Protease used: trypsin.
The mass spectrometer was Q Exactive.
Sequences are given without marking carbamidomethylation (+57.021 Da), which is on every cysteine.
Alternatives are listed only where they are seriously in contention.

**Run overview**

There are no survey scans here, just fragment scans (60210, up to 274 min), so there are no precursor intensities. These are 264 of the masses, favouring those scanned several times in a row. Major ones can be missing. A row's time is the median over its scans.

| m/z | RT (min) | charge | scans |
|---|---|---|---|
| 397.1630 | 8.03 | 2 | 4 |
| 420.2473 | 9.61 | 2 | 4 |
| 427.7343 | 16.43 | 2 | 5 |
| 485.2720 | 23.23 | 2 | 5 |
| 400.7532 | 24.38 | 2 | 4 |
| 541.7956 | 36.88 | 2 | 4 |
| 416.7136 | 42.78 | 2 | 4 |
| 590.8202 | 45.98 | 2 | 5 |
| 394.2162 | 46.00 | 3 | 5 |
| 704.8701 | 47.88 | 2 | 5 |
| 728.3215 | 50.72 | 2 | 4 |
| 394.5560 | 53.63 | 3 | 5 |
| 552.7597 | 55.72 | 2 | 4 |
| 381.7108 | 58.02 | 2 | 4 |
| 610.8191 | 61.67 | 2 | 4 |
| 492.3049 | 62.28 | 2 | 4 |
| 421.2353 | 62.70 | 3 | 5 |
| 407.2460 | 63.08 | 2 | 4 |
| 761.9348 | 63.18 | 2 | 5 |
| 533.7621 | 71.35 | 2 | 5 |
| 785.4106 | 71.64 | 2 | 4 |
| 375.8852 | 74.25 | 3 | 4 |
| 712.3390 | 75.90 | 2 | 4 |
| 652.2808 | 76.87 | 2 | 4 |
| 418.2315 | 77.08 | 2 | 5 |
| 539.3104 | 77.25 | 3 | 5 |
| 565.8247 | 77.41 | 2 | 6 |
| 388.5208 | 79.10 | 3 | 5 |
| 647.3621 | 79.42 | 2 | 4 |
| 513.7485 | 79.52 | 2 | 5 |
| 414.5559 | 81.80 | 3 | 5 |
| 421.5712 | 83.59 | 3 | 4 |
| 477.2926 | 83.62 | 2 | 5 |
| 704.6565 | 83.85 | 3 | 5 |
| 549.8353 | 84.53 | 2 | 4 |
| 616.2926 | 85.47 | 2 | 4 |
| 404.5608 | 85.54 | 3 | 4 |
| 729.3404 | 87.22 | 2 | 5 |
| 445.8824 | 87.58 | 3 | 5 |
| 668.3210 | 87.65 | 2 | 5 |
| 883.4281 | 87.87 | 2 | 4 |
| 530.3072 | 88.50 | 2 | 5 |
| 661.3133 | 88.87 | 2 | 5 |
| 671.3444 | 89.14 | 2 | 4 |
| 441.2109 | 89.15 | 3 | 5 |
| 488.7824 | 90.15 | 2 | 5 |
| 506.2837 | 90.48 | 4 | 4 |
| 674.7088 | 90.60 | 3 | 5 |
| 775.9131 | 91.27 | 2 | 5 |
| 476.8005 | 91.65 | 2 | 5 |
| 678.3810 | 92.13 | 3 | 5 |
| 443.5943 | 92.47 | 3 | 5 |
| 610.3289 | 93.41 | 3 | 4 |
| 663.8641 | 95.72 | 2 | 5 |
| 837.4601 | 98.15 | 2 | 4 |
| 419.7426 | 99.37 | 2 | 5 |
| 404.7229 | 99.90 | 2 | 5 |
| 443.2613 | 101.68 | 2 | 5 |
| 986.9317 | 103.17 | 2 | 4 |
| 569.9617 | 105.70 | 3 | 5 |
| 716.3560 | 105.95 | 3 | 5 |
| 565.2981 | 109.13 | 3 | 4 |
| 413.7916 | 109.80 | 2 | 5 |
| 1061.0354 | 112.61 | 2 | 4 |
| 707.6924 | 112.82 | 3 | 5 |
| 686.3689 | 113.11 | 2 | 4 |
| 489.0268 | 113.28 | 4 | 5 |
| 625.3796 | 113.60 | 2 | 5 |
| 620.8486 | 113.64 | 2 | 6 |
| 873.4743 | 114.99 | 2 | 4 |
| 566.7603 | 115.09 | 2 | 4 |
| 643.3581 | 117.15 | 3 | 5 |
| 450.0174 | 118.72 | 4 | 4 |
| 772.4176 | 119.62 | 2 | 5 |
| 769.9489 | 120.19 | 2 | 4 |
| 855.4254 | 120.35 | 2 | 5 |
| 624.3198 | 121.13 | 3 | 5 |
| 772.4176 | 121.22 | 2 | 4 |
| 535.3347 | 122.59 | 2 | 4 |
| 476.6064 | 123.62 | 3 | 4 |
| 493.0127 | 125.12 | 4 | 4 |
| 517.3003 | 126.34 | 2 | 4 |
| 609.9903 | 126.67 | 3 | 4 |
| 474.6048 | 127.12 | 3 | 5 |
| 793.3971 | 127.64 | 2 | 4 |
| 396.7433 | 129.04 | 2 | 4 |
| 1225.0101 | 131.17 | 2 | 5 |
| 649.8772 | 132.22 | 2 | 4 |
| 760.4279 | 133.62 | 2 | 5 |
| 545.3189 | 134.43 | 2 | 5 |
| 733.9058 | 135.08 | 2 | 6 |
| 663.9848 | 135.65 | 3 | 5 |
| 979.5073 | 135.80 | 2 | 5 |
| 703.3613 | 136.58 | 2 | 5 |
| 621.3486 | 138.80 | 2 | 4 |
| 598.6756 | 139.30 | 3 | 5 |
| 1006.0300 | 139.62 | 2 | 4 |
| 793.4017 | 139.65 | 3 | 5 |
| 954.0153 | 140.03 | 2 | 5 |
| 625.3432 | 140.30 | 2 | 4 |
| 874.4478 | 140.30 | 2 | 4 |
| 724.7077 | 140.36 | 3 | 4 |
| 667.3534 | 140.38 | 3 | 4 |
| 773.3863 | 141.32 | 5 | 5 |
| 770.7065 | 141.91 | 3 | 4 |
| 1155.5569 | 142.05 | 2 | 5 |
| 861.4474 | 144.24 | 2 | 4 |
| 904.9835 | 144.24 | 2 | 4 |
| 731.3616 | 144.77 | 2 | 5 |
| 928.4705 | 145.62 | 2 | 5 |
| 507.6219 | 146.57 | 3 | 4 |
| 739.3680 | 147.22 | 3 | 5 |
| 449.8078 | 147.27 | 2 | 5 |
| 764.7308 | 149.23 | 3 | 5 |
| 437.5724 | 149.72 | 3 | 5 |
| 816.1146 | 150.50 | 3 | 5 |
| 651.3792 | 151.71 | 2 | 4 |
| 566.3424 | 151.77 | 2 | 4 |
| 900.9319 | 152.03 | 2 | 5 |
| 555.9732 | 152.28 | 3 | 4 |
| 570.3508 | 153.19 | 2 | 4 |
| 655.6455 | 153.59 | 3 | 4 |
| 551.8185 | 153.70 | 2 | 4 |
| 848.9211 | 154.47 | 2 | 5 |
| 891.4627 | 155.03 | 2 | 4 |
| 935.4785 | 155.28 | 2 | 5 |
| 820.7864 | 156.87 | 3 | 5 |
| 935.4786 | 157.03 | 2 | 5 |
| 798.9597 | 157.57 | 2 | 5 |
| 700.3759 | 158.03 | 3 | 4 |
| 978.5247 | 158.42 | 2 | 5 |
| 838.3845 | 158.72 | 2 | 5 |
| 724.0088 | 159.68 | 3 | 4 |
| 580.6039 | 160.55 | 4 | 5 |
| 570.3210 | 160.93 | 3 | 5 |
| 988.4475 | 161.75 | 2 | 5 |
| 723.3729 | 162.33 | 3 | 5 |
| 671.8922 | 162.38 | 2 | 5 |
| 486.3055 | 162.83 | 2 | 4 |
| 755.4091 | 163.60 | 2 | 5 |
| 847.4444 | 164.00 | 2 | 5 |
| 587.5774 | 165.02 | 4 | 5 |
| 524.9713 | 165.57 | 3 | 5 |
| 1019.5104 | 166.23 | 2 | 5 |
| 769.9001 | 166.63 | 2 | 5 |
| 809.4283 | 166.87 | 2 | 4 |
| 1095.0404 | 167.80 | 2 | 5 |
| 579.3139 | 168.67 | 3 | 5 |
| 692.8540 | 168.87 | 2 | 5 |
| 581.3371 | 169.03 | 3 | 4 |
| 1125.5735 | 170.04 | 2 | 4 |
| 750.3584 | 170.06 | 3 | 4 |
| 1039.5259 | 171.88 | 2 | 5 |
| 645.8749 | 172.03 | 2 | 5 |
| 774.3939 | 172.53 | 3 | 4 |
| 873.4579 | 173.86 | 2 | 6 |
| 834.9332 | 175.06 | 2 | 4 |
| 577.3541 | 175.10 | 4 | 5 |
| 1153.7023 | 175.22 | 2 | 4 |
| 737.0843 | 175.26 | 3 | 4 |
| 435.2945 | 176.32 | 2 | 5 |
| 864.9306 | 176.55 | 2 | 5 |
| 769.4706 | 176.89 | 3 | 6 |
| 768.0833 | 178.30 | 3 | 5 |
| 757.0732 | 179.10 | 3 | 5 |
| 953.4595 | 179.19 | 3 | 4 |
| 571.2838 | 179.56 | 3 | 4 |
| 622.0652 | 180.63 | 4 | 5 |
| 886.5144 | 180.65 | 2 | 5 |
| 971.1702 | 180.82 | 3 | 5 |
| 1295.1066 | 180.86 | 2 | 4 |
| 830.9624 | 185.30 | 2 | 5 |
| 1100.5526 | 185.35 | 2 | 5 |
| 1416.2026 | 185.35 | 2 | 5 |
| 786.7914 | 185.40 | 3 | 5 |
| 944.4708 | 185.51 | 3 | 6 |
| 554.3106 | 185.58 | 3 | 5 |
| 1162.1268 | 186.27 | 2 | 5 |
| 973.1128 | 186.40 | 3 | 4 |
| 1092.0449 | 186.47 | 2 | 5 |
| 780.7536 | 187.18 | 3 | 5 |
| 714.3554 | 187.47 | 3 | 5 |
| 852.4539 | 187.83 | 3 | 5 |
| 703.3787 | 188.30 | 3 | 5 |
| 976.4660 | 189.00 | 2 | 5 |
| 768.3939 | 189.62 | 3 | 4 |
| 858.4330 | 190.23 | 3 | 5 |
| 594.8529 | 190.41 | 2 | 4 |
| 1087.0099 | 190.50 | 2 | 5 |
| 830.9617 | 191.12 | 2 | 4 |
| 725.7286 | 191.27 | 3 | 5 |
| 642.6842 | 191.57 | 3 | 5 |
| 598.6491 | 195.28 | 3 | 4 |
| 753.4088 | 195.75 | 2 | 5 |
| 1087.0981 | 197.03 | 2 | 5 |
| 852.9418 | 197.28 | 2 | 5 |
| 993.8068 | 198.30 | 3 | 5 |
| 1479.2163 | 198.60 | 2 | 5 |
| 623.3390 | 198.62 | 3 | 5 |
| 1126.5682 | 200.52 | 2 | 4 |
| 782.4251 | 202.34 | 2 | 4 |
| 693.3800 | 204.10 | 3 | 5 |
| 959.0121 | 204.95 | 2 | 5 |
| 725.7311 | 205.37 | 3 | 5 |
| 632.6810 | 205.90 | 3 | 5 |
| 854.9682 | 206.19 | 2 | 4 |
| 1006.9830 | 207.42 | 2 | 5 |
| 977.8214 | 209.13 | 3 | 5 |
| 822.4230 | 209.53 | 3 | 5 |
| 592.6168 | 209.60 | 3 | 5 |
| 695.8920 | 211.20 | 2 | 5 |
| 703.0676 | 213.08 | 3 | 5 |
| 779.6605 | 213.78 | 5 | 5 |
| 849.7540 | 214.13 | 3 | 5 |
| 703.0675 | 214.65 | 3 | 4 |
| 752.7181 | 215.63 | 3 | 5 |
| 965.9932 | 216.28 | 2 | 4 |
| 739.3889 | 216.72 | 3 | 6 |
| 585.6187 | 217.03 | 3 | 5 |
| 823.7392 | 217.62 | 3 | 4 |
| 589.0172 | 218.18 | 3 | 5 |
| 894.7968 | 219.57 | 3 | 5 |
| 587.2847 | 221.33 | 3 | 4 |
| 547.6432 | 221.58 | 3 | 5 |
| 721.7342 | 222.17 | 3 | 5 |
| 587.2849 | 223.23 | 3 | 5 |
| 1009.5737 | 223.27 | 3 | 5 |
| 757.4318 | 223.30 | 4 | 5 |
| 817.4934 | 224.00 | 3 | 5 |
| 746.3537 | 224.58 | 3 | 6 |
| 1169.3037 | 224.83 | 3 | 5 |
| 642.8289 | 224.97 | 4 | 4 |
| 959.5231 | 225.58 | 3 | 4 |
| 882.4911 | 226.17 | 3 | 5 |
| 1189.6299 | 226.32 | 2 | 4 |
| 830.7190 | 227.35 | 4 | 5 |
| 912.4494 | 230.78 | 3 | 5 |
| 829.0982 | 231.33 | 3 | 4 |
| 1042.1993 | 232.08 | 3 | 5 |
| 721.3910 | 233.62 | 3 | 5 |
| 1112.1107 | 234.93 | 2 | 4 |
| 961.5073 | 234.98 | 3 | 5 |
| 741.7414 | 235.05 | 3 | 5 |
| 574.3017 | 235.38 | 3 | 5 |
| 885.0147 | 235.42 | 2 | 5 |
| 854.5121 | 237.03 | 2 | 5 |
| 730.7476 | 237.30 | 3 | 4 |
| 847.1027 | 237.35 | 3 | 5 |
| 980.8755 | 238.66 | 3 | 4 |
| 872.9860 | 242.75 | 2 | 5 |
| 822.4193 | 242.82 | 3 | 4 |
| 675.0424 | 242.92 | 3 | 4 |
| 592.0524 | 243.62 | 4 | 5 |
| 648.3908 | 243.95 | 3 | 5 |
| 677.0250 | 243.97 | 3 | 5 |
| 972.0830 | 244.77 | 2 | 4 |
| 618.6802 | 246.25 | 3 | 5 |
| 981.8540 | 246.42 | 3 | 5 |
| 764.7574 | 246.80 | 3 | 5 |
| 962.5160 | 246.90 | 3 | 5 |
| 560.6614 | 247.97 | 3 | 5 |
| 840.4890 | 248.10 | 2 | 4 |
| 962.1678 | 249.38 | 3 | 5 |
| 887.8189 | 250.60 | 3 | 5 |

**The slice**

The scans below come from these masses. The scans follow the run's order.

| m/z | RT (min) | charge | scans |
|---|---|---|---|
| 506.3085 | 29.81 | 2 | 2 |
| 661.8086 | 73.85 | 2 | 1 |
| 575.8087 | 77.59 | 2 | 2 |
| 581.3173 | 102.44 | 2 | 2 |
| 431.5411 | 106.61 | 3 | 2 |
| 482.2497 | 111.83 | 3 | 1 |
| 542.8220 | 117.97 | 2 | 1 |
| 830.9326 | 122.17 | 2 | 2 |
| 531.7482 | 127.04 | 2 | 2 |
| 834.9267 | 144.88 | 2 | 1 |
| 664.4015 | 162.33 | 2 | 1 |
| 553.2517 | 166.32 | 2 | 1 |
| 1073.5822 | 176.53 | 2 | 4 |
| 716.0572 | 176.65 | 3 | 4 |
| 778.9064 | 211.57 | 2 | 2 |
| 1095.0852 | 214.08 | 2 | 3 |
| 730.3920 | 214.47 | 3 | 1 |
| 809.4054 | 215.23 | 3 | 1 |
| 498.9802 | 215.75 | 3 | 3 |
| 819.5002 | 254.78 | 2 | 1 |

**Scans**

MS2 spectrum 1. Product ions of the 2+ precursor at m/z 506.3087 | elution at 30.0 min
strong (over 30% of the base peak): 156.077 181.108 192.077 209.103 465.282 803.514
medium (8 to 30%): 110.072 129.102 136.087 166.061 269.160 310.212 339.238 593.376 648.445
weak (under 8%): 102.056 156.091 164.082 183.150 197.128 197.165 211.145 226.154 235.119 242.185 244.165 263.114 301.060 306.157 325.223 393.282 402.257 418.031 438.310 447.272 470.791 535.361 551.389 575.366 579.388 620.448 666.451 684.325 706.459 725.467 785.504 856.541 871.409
Leading candidate: AHPLKPVIH
Chance of being right: 0.99
Ion assignments: imm(H) = 110.072 | y1 = 156.077 | a2 = 181.108 | int. PL-CO = 183.150 | int. PV = 197.128 | b2 = 209.103 | int. PL = 211.145 | int. KP = 226.154 | int. HP = 235.119 | int. LK = 242.185 | y2 = 269.160 | b3 = 306.157 | int. PVI = 310.212 | int. KPV = 325.223 | int. PLK = 339.238 | y7^2 = 402.257 | int. LKPV = 438.310 | y4-H2O = 447.272 | y4 = 465.282 | y8^2 = 470.791 | int. PLKPV = 535.361 | y5 = 593.376 | int. PLKPVI = 648.445 | y6 = 706.459 | y7 = 803.514 | b8 = 856.541

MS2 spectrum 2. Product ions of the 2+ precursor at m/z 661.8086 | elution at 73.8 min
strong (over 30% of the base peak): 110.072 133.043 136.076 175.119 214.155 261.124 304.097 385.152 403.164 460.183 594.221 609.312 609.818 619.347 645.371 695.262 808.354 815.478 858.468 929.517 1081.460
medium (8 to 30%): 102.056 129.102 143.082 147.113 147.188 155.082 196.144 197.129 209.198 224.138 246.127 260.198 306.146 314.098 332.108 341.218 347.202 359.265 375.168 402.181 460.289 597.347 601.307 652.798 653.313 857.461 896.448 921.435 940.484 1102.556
Leading candidate: QLCIITCGDDK
Chance of being right: 0.99
Ion assignments: y1-H2O = 129.102 | imm(C(cam)) = 133.043 | y1 = 147.113 | a2 = 214.155 | b2-H2O = 224.138 | int. ITC = 375.168 | b3-NH3 = 385.152 | b3 = 402.181 | y5 = 594.221 | p-H2O^2 = 652.798 | y6 = 695.262 | y7 = 808.354 | y8 = 921.435 | y9 = 1081.460

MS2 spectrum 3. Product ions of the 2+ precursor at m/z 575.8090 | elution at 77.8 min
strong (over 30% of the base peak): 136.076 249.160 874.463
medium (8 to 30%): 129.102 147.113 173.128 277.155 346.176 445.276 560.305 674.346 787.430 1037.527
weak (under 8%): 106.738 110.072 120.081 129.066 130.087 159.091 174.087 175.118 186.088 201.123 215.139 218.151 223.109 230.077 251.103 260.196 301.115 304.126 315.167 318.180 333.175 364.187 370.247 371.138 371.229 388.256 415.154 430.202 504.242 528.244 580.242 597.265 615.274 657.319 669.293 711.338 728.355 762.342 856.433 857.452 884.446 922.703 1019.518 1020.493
Leading candidate: LYSINN[+0.9840]GQLK
Chance of being right: 0.99
Ion assignments: y1-H2O = 129.102 | y1-NH3 = 130.087 | imm(Y) = 136.076 | y1 = 147.113 | int. SI-CO = 173.128 | int. GQ = 186.088 | int. SI = 201.123 | int. YS-CO = 223.109 | int. NN[+0.9840] = 230.077 | a2 = 249.160 | int. YS = 251.103 | y2 = 260.196 | b2 = 277.155 | int. N[+0.9840]GQ = 301.115 | int. SIN = 315.167 | b3-H2O = 346.176 | b3 = 364.187 | y3-H2O = 370.247 | y3-NH3 = 371.229 | y3 = 388.256 | int. NN[+0.9840]GQ = 415.154 | y4 = 445.276 | y5 = 560.305 | y6-NH3 = 657.319 | y6 = 674.346 | y7 = 787.430 | y8 = 874.463 | y9-H2O = 1019.518 | y9-NH3 = 1020.493 | y9 = 1037.527

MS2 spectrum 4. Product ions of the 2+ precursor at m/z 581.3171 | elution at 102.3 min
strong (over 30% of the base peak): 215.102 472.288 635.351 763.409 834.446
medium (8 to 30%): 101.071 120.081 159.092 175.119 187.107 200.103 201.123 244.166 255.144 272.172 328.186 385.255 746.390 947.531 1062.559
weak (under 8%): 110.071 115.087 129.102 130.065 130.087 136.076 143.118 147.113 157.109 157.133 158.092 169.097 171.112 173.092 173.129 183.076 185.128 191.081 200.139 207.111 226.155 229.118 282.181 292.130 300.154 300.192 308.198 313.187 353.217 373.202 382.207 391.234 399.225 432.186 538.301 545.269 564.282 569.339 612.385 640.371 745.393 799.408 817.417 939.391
Leading candidate: VDIAQYSLPR
Chance of being right: 0.99
Ion assignments: imm(Q) = 101.071 | imm(Y) = 136.076 | y1-H2O = 157.109 | int. IA-CO = 157.133 | y1-NH3 = 158.092 | int. SL-CO = 173.129 | y1 = 175.119 | int. IA = 185.128 | a2 = 187.107 | int. AQ = 200.103 | int. SL = 201.123 | b2 = 215.102 | int. DI = 229.118 | y2-NH3 = 255.144 | y2 = 272.172 | int. QY = 292.130 | int. DIA = 300.154 | a3 = 300.192 | int. IAQ = 313.187 | b3 = 328.186 | y6-H2O^2 = 373.202 | y6^2 = 382.207 | y3 = 385.255 | b4 = 399.225 | y4 = 472.288 | y5 = 635.351 | y6-H2O = 745.393 | y6-NH3 = 746.390 | y6 = 763.409 | y7-NH3 = 817.417 | y7 = 834.446 | y8 = 947.531 | y9 = 1062.559

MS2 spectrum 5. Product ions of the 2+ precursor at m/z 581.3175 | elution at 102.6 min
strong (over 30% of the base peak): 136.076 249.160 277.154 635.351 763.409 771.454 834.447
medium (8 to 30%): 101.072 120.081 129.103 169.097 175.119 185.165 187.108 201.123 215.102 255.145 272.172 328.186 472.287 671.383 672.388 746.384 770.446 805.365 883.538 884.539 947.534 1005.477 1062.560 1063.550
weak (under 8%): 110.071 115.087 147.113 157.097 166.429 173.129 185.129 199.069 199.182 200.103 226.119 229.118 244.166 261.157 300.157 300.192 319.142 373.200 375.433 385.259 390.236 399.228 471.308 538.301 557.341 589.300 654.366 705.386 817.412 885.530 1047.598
The same precursor as scan 4 and at about the same time. Shared peaks include that scan's y2, y3, y4, y5, y6, y7, y8 and y9.
Leading candidate: VDIAQYSLPR
Chance of being right: 0.99
Ion assignments: imm(Q) = 101.072 | imm(Y) = 136.076 | int. SL-CO = 173.129 | y1 = 175.119 | int. IA = 185.129 | a2 = 187.108 | int. AQ = 200.103 | int. SL = 201.123 | b2 = 215.102 | int. DI = 229.118 | y2-NH3 = 255.145 | y2 = 272.172 | int. DIA = 300.157 | a3 = 300.192 | b3 = 328.186 | y6-H2O^2 = 373.200 | y3 = 385.259 | b4 = 399.228 | y4 = 472.287 | y5 = 635.351 | y6-NH3 = 746.384 | y6 = 763.409 | y7-NH3 = 817.412 | y7 = 834.447 | y8 = 947.534 | y9 = 1062.560

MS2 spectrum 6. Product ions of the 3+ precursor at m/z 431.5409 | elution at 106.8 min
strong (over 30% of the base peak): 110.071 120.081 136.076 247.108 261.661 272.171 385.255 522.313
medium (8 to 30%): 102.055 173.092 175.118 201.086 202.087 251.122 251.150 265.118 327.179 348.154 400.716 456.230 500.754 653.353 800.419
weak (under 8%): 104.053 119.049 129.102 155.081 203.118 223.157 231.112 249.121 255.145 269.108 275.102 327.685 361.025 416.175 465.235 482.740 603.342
Leading candidate: EYAEFMHLPR
Chance of being right: 0.99
Ion assignments: a1 = 102.055 | imm(M) = 104.053 | imm(H) = 110.071 | imm(F) = 120.081 | imm(Y) = 136.076 | int. AE-CO = 173.092 | y1 = 175.118 | int. AE = 201.086 | int. HL = 251.150 | y2-NH3 = 255.145 | y4^2 = 261.661 | a2 = 265.118 | int. MH = 269.108 | y2 = 272.171 | b2-H2O = 275.102 | y5^2 = 327.179 | int. AEF = 348.154 | y3 = 385.255 | y6^2 = 400.716 | int. FMH = 416.175 | y7-H2O^2 = 456.230 | y7^2 = 465.235 | y8^2 = 500.754 | y4 = 522.313 | y5 = 653.353 | y6 = 800.419

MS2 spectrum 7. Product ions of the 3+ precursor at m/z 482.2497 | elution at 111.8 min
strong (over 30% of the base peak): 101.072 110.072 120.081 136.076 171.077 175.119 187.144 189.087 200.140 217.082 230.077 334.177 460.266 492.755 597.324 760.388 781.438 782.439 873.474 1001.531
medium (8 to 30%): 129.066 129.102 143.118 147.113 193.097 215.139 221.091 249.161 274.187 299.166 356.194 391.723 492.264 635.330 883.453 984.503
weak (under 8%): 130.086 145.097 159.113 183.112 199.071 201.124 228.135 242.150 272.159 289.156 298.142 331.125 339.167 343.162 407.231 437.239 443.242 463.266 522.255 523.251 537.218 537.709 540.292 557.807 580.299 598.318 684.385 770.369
Leading candidate: TDNLQLYHWVR
Chance of being right: 0.99
Ion assignments: imm(Q) = 101.072 | imm(H) = 110.072 | imm(Y) = 136.076 | y1 = 175.119 | a2 = 189.087 | b2-H2O = 199.071 | int. NL-CO = 200.140 | b2 = 217.082 | int. NL = 228.135 | int. DN = 230.077 | int. LQ = 242.150 | y2 = 274.187 | y4^2 = 299.166 | b3 = 331.125 | int. DNL = 343.162 | int. NLQ = 356.194 | y6^2 = 437.239 | y3-NH3 = 443.242 | y3 = 460.266 | y7-NH3^2 = 492.755 | y8^2 = 557.807 | y4-NH3 = 580.299 | y4 = 597.324 | y5 = 760.388 | y6 = 873.474 | y7-NH3 = 984.503 | y7 = 1001.531

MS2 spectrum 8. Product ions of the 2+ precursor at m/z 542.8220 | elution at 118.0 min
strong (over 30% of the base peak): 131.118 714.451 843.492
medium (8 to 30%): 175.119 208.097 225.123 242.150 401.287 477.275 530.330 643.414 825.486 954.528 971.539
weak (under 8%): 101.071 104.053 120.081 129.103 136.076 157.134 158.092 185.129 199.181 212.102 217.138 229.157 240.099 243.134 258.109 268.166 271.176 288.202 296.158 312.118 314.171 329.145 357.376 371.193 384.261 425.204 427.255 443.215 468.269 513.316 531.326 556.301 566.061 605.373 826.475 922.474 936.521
Leading candidate: LQEALELIR
Chance of being right: 0.99
Ion assignments: imm(Q) = 101.071 | int. AL-CO = 157.134 | y1-NH3 = 158.092 | y1 = 175.119 | int. AL = 185.129 | b2-NH3 = 225.123 | int. QE-H2O = 240.099 | b2 = 242.150 | int. LE = 243.134 | int. QE = 258.109 | y2-NH3 = 271.176 | y2 = 288.202 | int. EAL-H2O = 296.158 | int. EAL = 314.171 | int. QEA = 329.145 | b3 = 371.193 | y3-NH3 = 384.261 | y3 = 401.287 | b4-NH3 = 425.204 | int. ALEL = 427.255 | int. EALE = 443.215 | y8-H2O^2 = 477.275 | y4 = 530.330 | y5 = 643.414 | y6 = 714.451 | y7-H2O = 825.486 | y7 = 843.492 | y8-NH3 = 954.528

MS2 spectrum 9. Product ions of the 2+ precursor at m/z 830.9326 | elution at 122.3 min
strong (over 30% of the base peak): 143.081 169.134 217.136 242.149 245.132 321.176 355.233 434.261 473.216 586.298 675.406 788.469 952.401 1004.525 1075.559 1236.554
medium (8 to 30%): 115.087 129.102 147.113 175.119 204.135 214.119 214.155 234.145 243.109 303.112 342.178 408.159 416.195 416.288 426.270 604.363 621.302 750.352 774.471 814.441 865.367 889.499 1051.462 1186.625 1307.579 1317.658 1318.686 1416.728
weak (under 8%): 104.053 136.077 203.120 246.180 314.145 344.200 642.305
Leading candidate: IMVNQADDVAGIISSK
Chance of being right: 0.99
Ion assignments: imm(M) = 104.053 | y1-H2O = 129.102 | y1 = 147.113 | int. VN = 214.119 | a2 = 217.136 | y2 = 234.145 | int. AGI = 242.149 | int. NQ = 243.109 | b2 = 245.132 | int. NQA = 314.145 | y3 = 321.176 | int. VNQ = 342.178 | b3 = 344.200 | int. AGII = 355.233 | y4 = 434.261 | int. MVNQ = 473.216 | b5 = 586.298 | y6 = 604.363 | y7 = 675.406 | y8 = 774.471 | y9 = 889.499 | y10 = 1004.525 | y11 = 1075.559 | y13 = 1317.658 | y14 = 1416.728

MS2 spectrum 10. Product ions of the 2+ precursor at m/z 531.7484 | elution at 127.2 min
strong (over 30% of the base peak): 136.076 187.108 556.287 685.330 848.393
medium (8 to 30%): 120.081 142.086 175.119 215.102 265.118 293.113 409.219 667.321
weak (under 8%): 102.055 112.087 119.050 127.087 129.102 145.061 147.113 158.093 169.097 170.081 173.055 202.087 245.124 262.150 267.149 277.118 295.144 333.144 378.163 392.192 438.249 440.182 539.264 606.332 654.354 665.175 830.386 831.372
Leading candidate: DVYEFFSR
Chance of being right: 0.99
Ion assignments: imm(E) = 102.055 | imm(R-NH3) = 112.087 | imm(F) = 120.081 | imm(Y) = 136.076 | y1-NH3 = 158.093 | y1 = 175.119 | a2 = 187.108 | b2 = 215.102 | y2-NH3 = 245.124 | y2 = 262.150 | int. YE-CO = 265.118 | int. FF-CO = 267.149 | int. EF = 277.118 | int. YE = 293.113 | int. FF = 295.144 | b3 = 378.163 | y3-NH3 = 392.192 | y3 = 409.219 | int. YEF = 440.182 | y4-NH3 = 539.264 | y4 = 556.287 | y5-H2O = 667.321 | y5 = 685.330 | y6-H2O = 830.386 | y6-NH3 = 831.372 | y6 = 848.393

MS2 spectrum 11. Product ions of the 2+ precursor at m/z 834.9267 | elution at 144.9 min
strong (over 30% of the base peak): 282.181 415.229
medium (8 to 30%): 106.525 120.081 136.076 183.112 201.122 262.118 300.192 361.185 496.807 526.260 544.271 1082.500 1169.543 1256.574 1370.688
Leading candidate: ISVLSSFEYVEPNGK
Chance of being right: 0.99
Ion assignments: imm(F) = 120.081 | imm(Y) = 136.076 | b2-H2O = 183.112 | b2 = 201.122 | b3-H2O = 282.181 | b3 = 300.192 | y4 = 415.229 | y5-H2O = 526.260 | y5 = 544.271 | y10 = 1169.543 | y11 = 1256.574

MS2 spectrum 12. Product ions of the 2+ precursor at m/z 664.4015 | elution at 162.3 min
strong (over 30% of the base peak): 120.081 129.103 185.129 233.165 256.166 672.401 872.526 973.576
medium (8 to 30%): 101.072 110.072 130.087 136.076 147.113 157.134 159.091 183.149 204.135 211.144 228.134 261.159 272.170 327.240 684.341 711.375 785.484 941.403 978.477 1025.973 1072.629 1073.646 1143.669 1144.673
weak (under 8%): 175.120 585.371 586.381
Leading candidate: LAAVTSLSSLLPR
Chance of being right: 0.99
Ion assignments: a2 = 157.134 | y1 = 175.120 | int. LP-CO = 183.149 | b2 = 185.129 | int. LP = 211.144 | b3 = 256.166 | y2 = 272.170 | y5 = 585.371 | y6 = 672.401 | y7 = 785.484 | y8 = 872.526 | y9 = 973.576 | y10 = 1072.629 | y11 = 1143.669

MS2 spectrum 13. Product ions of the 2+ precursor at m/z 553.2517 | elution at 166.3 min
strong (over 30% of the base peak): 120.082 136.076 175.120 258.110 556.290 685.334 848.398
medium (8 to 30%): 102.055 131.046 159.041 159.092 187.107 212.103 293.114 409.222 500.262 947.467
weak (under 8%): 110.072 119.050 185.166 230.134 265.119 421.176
Compared with scan 10, the neutral mass is about 43.01 Da heavier. Shared peaks include that scan's y1, y3, y4, y5 and y6. Moved by the same mass: that scan's b2 to 258.110, b3 to 421.176.
Leading candidate: [+43.0058]-DVYEFFSR
Chance of being right: 0.90
Ion assignments: imm(E) = 102.055 | imm(F) = 120.082 | a1 = 131.046 | imm(Y) = 136.076 | b1 = 159.041 | y1 = 175.120 | b2 = 258.110 | int. YE-CO = 265.119 | int. YE = 293.114 | y3 = 409.222 | b3 = 421.176 | y4 = 556.290 | y5 = 685.334 | y6 = 848.398 | y7 = 947.467

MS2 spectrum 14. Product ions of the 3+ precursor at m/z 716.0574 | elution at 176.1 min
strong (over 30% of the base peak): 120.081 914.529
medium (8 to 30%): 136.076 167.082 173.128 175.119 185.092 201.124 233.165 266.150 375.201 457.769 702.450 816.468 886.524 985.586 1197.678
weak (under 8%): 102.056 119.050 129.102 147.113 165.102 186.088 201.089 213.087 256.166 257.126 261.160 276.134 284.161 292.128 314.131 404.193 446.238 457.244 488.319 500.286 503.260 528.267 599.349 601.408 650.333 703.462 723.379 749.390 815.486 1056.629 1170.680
Leading candidate: FQQVFVAEPSVPDTISILR
Chance of being right: 0.99
Ion assignments: imm(E) = 102.056 | imm(F) = 120.081 | int. PS-H2O = 167.082 | int. IS-CO = 173.128 | y1 = 175.119 | int. PS = 185.092 | int. AE = 201.089 | int. IS = 201.124 | int. PD = 213.087 | int. QQ = 257.126 | int. PSV-H2O = 266.150 | b2 = 276.134 | int. PSV = 284.161 | int. QVF = 375.201 | b3 = 404.193 | y8^2 = 457.769 | y4 = 488.319 | b4 = 503.260 | y11^2 = 599.349 | y5 = 601.408 | b5 = 650.333 | y6 = 702.450 | b6 = 749.390 | y8 = 914.529 | y11 = 1197.678

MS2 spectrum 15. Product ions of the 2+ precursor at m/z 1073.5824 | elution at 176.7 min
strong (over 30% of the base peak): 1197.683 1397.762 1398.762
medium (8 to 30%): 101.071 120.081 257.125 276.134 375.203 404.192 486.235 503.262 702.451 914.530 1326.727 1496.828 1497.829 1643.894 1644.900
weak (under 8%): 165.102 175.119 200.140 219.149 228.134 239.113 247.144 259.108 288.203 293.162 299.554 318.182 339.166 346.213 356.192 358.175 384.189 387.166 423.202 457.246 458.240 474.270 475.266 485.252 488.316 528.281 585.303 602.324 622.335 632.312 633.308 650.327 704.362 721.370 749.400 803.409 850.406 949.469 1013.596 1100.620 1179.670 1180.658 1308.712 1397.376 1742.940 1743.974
Same neutral mass as scan 14, in a different charge state. The peaks in common include scan 14's b4, b5, b6, y1, y4, y6, y8 and y11.
Leading candidate: FQQVFVAEPSVPDTISILR
Chance of being right: 0.99
Ion assignments: imm(Q) = 101.071 | imm(F) = 120.081 | y1 = 175.119 | int. QV-CO = 200.140 | int. VF-CO = 219.149 | int. QV = 228.134 | int. VF = 247.144 | int. QQ = 257.125 | b2-NH3 = 259.108 | b2 = 276.134 | y2 = 288.203 | int. FVA = 318.182 | int. VFV = 346.213 | int. QQV = 356.192 | int. QVF = 375.203 | b3-NH3 = 387.166 | b3 = 404.192 | int. QVFV = 474.270 | a4 = 475.266 | b4-H2O = 485.252 | b4-NH3 = 486.235 | y4 = 488.316 | b4 = 503.262 | a5 = 622.335 | b5-H2O = 632.312 | b5-NH3 = 633.308 | b5 = 650.327 | y6 = 702.451 | b6 = 749.400 | b7-NH3 = 803.409 | y8 = 914.530 | b8 = 949.469 | y9 = 1013.596 | y10 = 1100.620 | y11-H2O = 1179.670 | y11-NH3 = 1180.658 | y11 = 1197.683 | y12-H2O = 1308.712 | y12 = 1326.727 | y13 = 1397.762 | y13 13C = 1398.762 | y14 = 1496.828 | y14 13C = 1497.829 | y15 = 1643.894 | y15 13C = 1644.900

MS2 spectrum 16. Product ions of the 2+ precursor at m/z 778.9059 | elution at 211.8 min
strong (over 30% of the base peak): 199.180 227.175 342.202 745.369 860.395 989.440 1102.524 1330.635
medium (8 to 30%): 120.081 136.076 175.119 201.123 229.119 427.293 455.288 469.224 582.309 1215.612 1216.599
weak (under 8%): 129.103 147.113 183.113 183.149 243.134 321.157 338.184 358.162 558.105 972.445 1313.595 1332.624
Leading candidate: LLDILEDYLMYR
Chance of being right: 0.99
Ion assignments: imm(Y) = 136.076 | y1 = 175.119 | a2 = 199.180 | int. LD-CO = 201.123 | b2 = 227.175 | int. LD = 229.119 | int. LE = 243.134 | y2-NH3 = 321.157 | y2 = 338.184 | b3 = 342.202 | int. LED = 358.162 | a4 = 427.293 | b4 = 455.288 | y3 = 469.224 | y4 = 582.309 | y5 = 745.369 | y6 = 860.395 | y7 = 989.440 | y8 = 1102.524 | y9 = 1215.612 | y10-NH3 = 1313.595 | y10 = 1330.635

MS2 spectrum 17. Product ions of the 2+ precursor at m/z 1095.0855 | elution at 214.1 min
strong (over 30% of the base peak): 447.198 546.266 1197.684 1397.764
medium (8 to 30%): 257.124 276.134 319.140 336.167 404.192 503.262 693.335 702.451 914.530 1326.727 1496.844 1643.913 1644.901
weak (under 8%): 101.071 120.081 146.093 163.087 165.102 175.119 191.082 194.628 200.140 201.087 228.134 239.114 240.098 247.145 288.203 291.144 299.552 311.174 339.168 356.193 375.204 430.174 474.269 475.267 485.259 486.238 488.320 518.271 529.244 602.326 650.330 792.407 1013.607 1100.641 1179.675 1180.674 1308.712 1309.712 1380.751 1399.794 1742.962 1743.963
Compared with scan 14, the neutral mass is about 43.01 Da heavier. Recurring here: scan 14's y1, y4, y6, y8 and y11. Moved by the same mass: that scan's b2 to 319.140, b3 to 447.198, b4 to 546.266, b5 to 693.335, b6 to 792.407.
Leading candidate: [+43.0058]-FQQVFVAEPSVPDTISILR
Chance of being right: 0.90
Ion assignments: imm(Q) = 101.071 | imm(F) = 120.081 | a1 = 163.087 | y1 = 175.119 | b1 = 191.082 | int. QV-CO = 200.140 | int. AE = 201.087 | int. QV = 228.134 | int. VF = 247.145 | int. QQ = 257.124 | y2 = 288.203 | a2 = 291.144 | b2 = 319.140 | int. QQV = 356.193 | int. QVF = 375.204 | b3-NH3 = 430.174 | b3 = 447.198 | int. QVFV = 474.269 | y4 = 488.320 | int. QQVF = 503.262 | a4 = 518.271 | b4-NH3 = 529.244 | b4 = 546.266 | b5 = 693.335 | y6 = 702.451 | b6 = 792.407 | y8 = 914.530 | y9 = 1013.607 | y10 = 1100.641 | y11-H2O = 1179.675 | y11 = 1197.684 | y12-H2O = 1308.712 | y12-NH3 = 1309.712 | y12 = 1326.727 | y13 = 1397.764 | y14 = 1496.844 | y15 = 1643.913 | y16 = 1742.962 | y16 13C = 1743.963

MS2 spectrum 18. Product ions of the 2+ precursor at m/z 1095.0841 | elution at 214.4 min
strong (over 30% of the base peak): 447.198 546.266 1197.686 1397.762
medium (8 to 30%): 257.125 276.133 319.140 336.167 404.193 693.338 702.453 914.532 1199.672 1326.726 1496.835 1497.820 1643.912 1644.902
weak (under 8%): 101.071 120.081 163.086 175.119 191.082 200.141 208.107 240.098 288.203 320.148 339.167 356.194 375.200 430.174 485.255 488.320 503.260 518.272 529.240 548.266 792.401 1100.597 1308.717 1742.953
Same precursor as scan 17 and at about the same time. Recurring here: scan 17's y6, y8, y11, y12, y13, y14, y15 and y16.
Leading candidate: [+43.0058]-FQQVFVAEPSVPDTISILR
Chance of being right: 0.90
Ion assignments: imm(Q) = 101.071 | imm(F) = 120.081 | a1 = 163.086 | y1 = 175.119 | b1 = 191.082 | int. QQ = 257.125 | y2 = 288.203 | b2 = 319.140 | int. QQV = 356.194 | int. QVF = 375.200 | b3-NH3 = 430.174 | b3 = 447.198 | y4 = 488.320 | int. QQVF = 503.260 | a4 = 518.272 | b4-NH3 = 529.240 | b4 = 546.266 | b5 = 693.338 | y6 = 702.453 | b6 = 792.401 | y8 = 914.532 | y11 = 1197.686 | y12-H2O = 1308.717 | y12 = 1326.726 | y13 = 1397.762 | y14 = 1496.835 | y15 = 1643.912 | y15 13C = 1644.902 | y16 = 1742.953

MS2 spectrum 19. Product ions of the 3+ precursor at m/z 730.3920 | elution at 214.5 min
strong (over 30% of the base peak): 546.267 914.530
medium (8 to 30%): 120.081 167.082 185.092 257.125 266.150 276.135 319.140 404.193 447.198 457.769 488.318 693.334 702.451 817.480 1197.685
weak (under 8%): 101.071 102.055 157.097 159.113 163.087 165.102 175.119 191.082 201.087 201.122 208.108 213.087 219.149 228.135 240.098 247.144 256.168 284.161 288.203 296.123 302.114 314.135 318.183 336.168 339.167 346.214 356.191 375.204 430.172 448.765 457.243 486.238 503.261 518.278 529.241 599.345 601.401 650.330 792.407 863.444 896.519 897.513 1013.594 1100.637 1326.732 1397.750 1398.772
The same neutral mass as scan 18, at another charge and at about the same time. Recurring here: scan 18's y1, y2, y4, y6, y8, y11, y12 and y13.
Leading candidate: [+43.0058]-FQQVFVAEPSVPDTISILR
Chance of being right: 0.90
Ion assignments: imm(Q) = 101.071 | imm(E) = 102.055 | imm(F) = 120.081 | int. PS-CO = 157.097 | a1 = 163.087 | int. PS-H2O = 167.082 | y1 = 175.119 | int. PS = 185.092 | b1 = 191.082 | int. AE = 201.087 | int. IS = 201.122 | int. PD = 213.087 | int. VF-CO = 219.149 | int. QV = 228.135 | int. VF = 247.144 | int. QQ = 257.125 | int. PSV-H2O = 266.150 | int. PSV = 284.161 | y2 = 288.203 | int. EPS-H2O = 296.123 | b2-NH3 = 302.114 | int. EPS = 314.135 | int. FVA = 318.183 | b2 = 319.140 | int. VFV = 346.214 | int. QQV = 356.191 | int. QVF = 375.204 | b3-NH3 = 430.172 | b3 = 447.198 | y8-H2O^2 = 448.765 | y8^2 = 457.769 | y4 = 488.318 | int. QQVF = 503.261 | b4-NH3 = 529.241 | b4 = 546.267 | y11^2 = 599.345 | y5 = 601.401 | b5 = 693.334 | y6 = 702.451 | b6 = 792.407 | y7 = 817.480 | b7 = 863.444 | y8-H2O = 896.519 | y8-NH3 = 897.513 | y8 = 914.530 | y9 = 1013.594 | y10 = 1100.637 | y11 = 1197.685 | y12 = 1326.732 | y13 = 1397.750

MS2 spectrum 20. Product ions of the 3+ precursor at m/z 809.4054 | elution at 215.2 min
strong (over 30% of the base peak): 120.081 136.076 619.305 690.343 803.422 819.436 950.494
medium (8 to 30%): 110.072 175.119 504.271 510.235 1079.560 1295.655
Leading candidate: DSGLHPLVPYFSYFIADEVTR
Chance of being right: 0.90
Ion assignments: imm(H) = 110.072 | imm(F) = 120.081 | imm(Y) = 136.076 | y1 = 175.119 | y4 = 504.271 | b5 = 510.235 | y5 = 619.305 | y6 = 690.343 | y7 = 803.422 | b8 = 819.436 | y8 = 950.494 | b10 = 1079.560 | b12-H2O = 1295.655

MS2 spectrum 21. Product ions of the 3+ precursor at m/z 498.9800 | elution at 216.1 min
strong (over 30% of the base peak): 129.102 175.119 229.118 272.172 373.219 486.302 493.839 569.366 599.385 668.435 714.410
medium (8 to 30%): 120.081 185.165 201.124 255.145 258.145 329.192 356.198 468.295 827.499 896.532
Leading candidate: KVLDLVLDLLTPR
Chance of being right: 0.99
Ion assignments: y1 = 175.119 | int. LD-CO = 201.124 | int. LD = 229.118 | y2-NH3 = 255.145 | y2 = 272.172 | y3-NH3 = 356.198 | y3 = 373.219 | y4-H2O = 468.295 | y4 = 486.302 | b5 = 569.366 | y5 = 599.385 | b6 = 668.435 | y6 = 714.410 | y7 = 827.499 | b8 = 896.532

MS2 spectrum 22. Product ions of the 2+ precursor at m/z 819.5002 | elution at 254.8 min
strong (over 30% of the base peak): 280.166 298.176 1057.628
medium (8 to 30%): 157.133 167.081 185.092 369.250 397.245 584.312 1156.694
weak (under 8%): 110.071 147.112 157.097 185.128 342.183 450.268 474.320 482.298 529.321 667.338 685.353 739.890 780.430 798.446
Leading candidate: ALPSLVPMLLETLLK
Chance of being right: 0.85
Ion assignments: y1 = 147.112 | a2 = 157.133 | b2 = 185.128 | int. LPS-H2O = 280.166 | int. LPS = 298.176 | int. PML = 342.183 | int. PSLV = 397.245 | y4 = 474.320 | b5 = 482.298 | y9^2 = 529.321 | int. PMLLE = 584.312 | int. PMLLET = 685.353 | y9 = 1057.628 | y10 = 1156.694

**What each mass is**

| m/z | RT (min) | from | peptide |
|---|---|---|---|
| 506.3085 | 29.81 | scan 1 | AHPLKPVIH |
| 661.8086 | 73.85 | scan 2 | QLCIITCGDDK |
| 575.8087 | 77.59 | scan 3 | LYSINN[+0.9840]GQLK |
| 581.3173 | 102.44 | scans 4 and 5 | VDIAQYSLPR |
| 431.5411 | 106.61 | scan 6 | EYAEFMHLPR |
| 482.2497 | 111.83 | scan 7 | TDNLQLYHWVR |
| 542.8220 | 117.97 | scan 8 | LQEALELIR |
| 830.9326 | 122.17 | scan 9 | IMVNQADDVAGIISSK |
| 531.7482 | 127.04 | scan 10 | DVYEFFSR |
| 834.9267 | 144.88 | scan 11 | ISVLSSFEYVEPNGK |
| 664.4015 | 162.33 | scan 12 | LAAVTSLSSLLPR |
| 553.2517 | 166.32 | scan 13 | [+43.0058]-DVYEFFSR |
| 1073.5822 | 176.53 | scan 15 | FQQVFVAEPSVPDTISILR |
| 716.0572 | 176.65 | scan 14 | FQQVFVAEPSVPDTISILR |
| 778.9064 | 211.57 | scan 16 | LLDILEDYLMYR |
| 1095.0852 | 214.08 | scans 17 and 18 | [+43.0058]-FQQVFVAEPSVPDTISILR |
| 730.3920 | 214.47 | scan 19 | [+43.0058]-FQQVFVAEPSVPDTISILR |
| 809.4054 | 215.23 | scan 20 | DSGLHPLVPYFSYFIADEVTR |
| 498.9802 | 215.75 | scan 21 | KVLDLVLDLLTPR |
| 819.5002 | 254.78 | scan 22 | ALPSLVPMLLETLLK |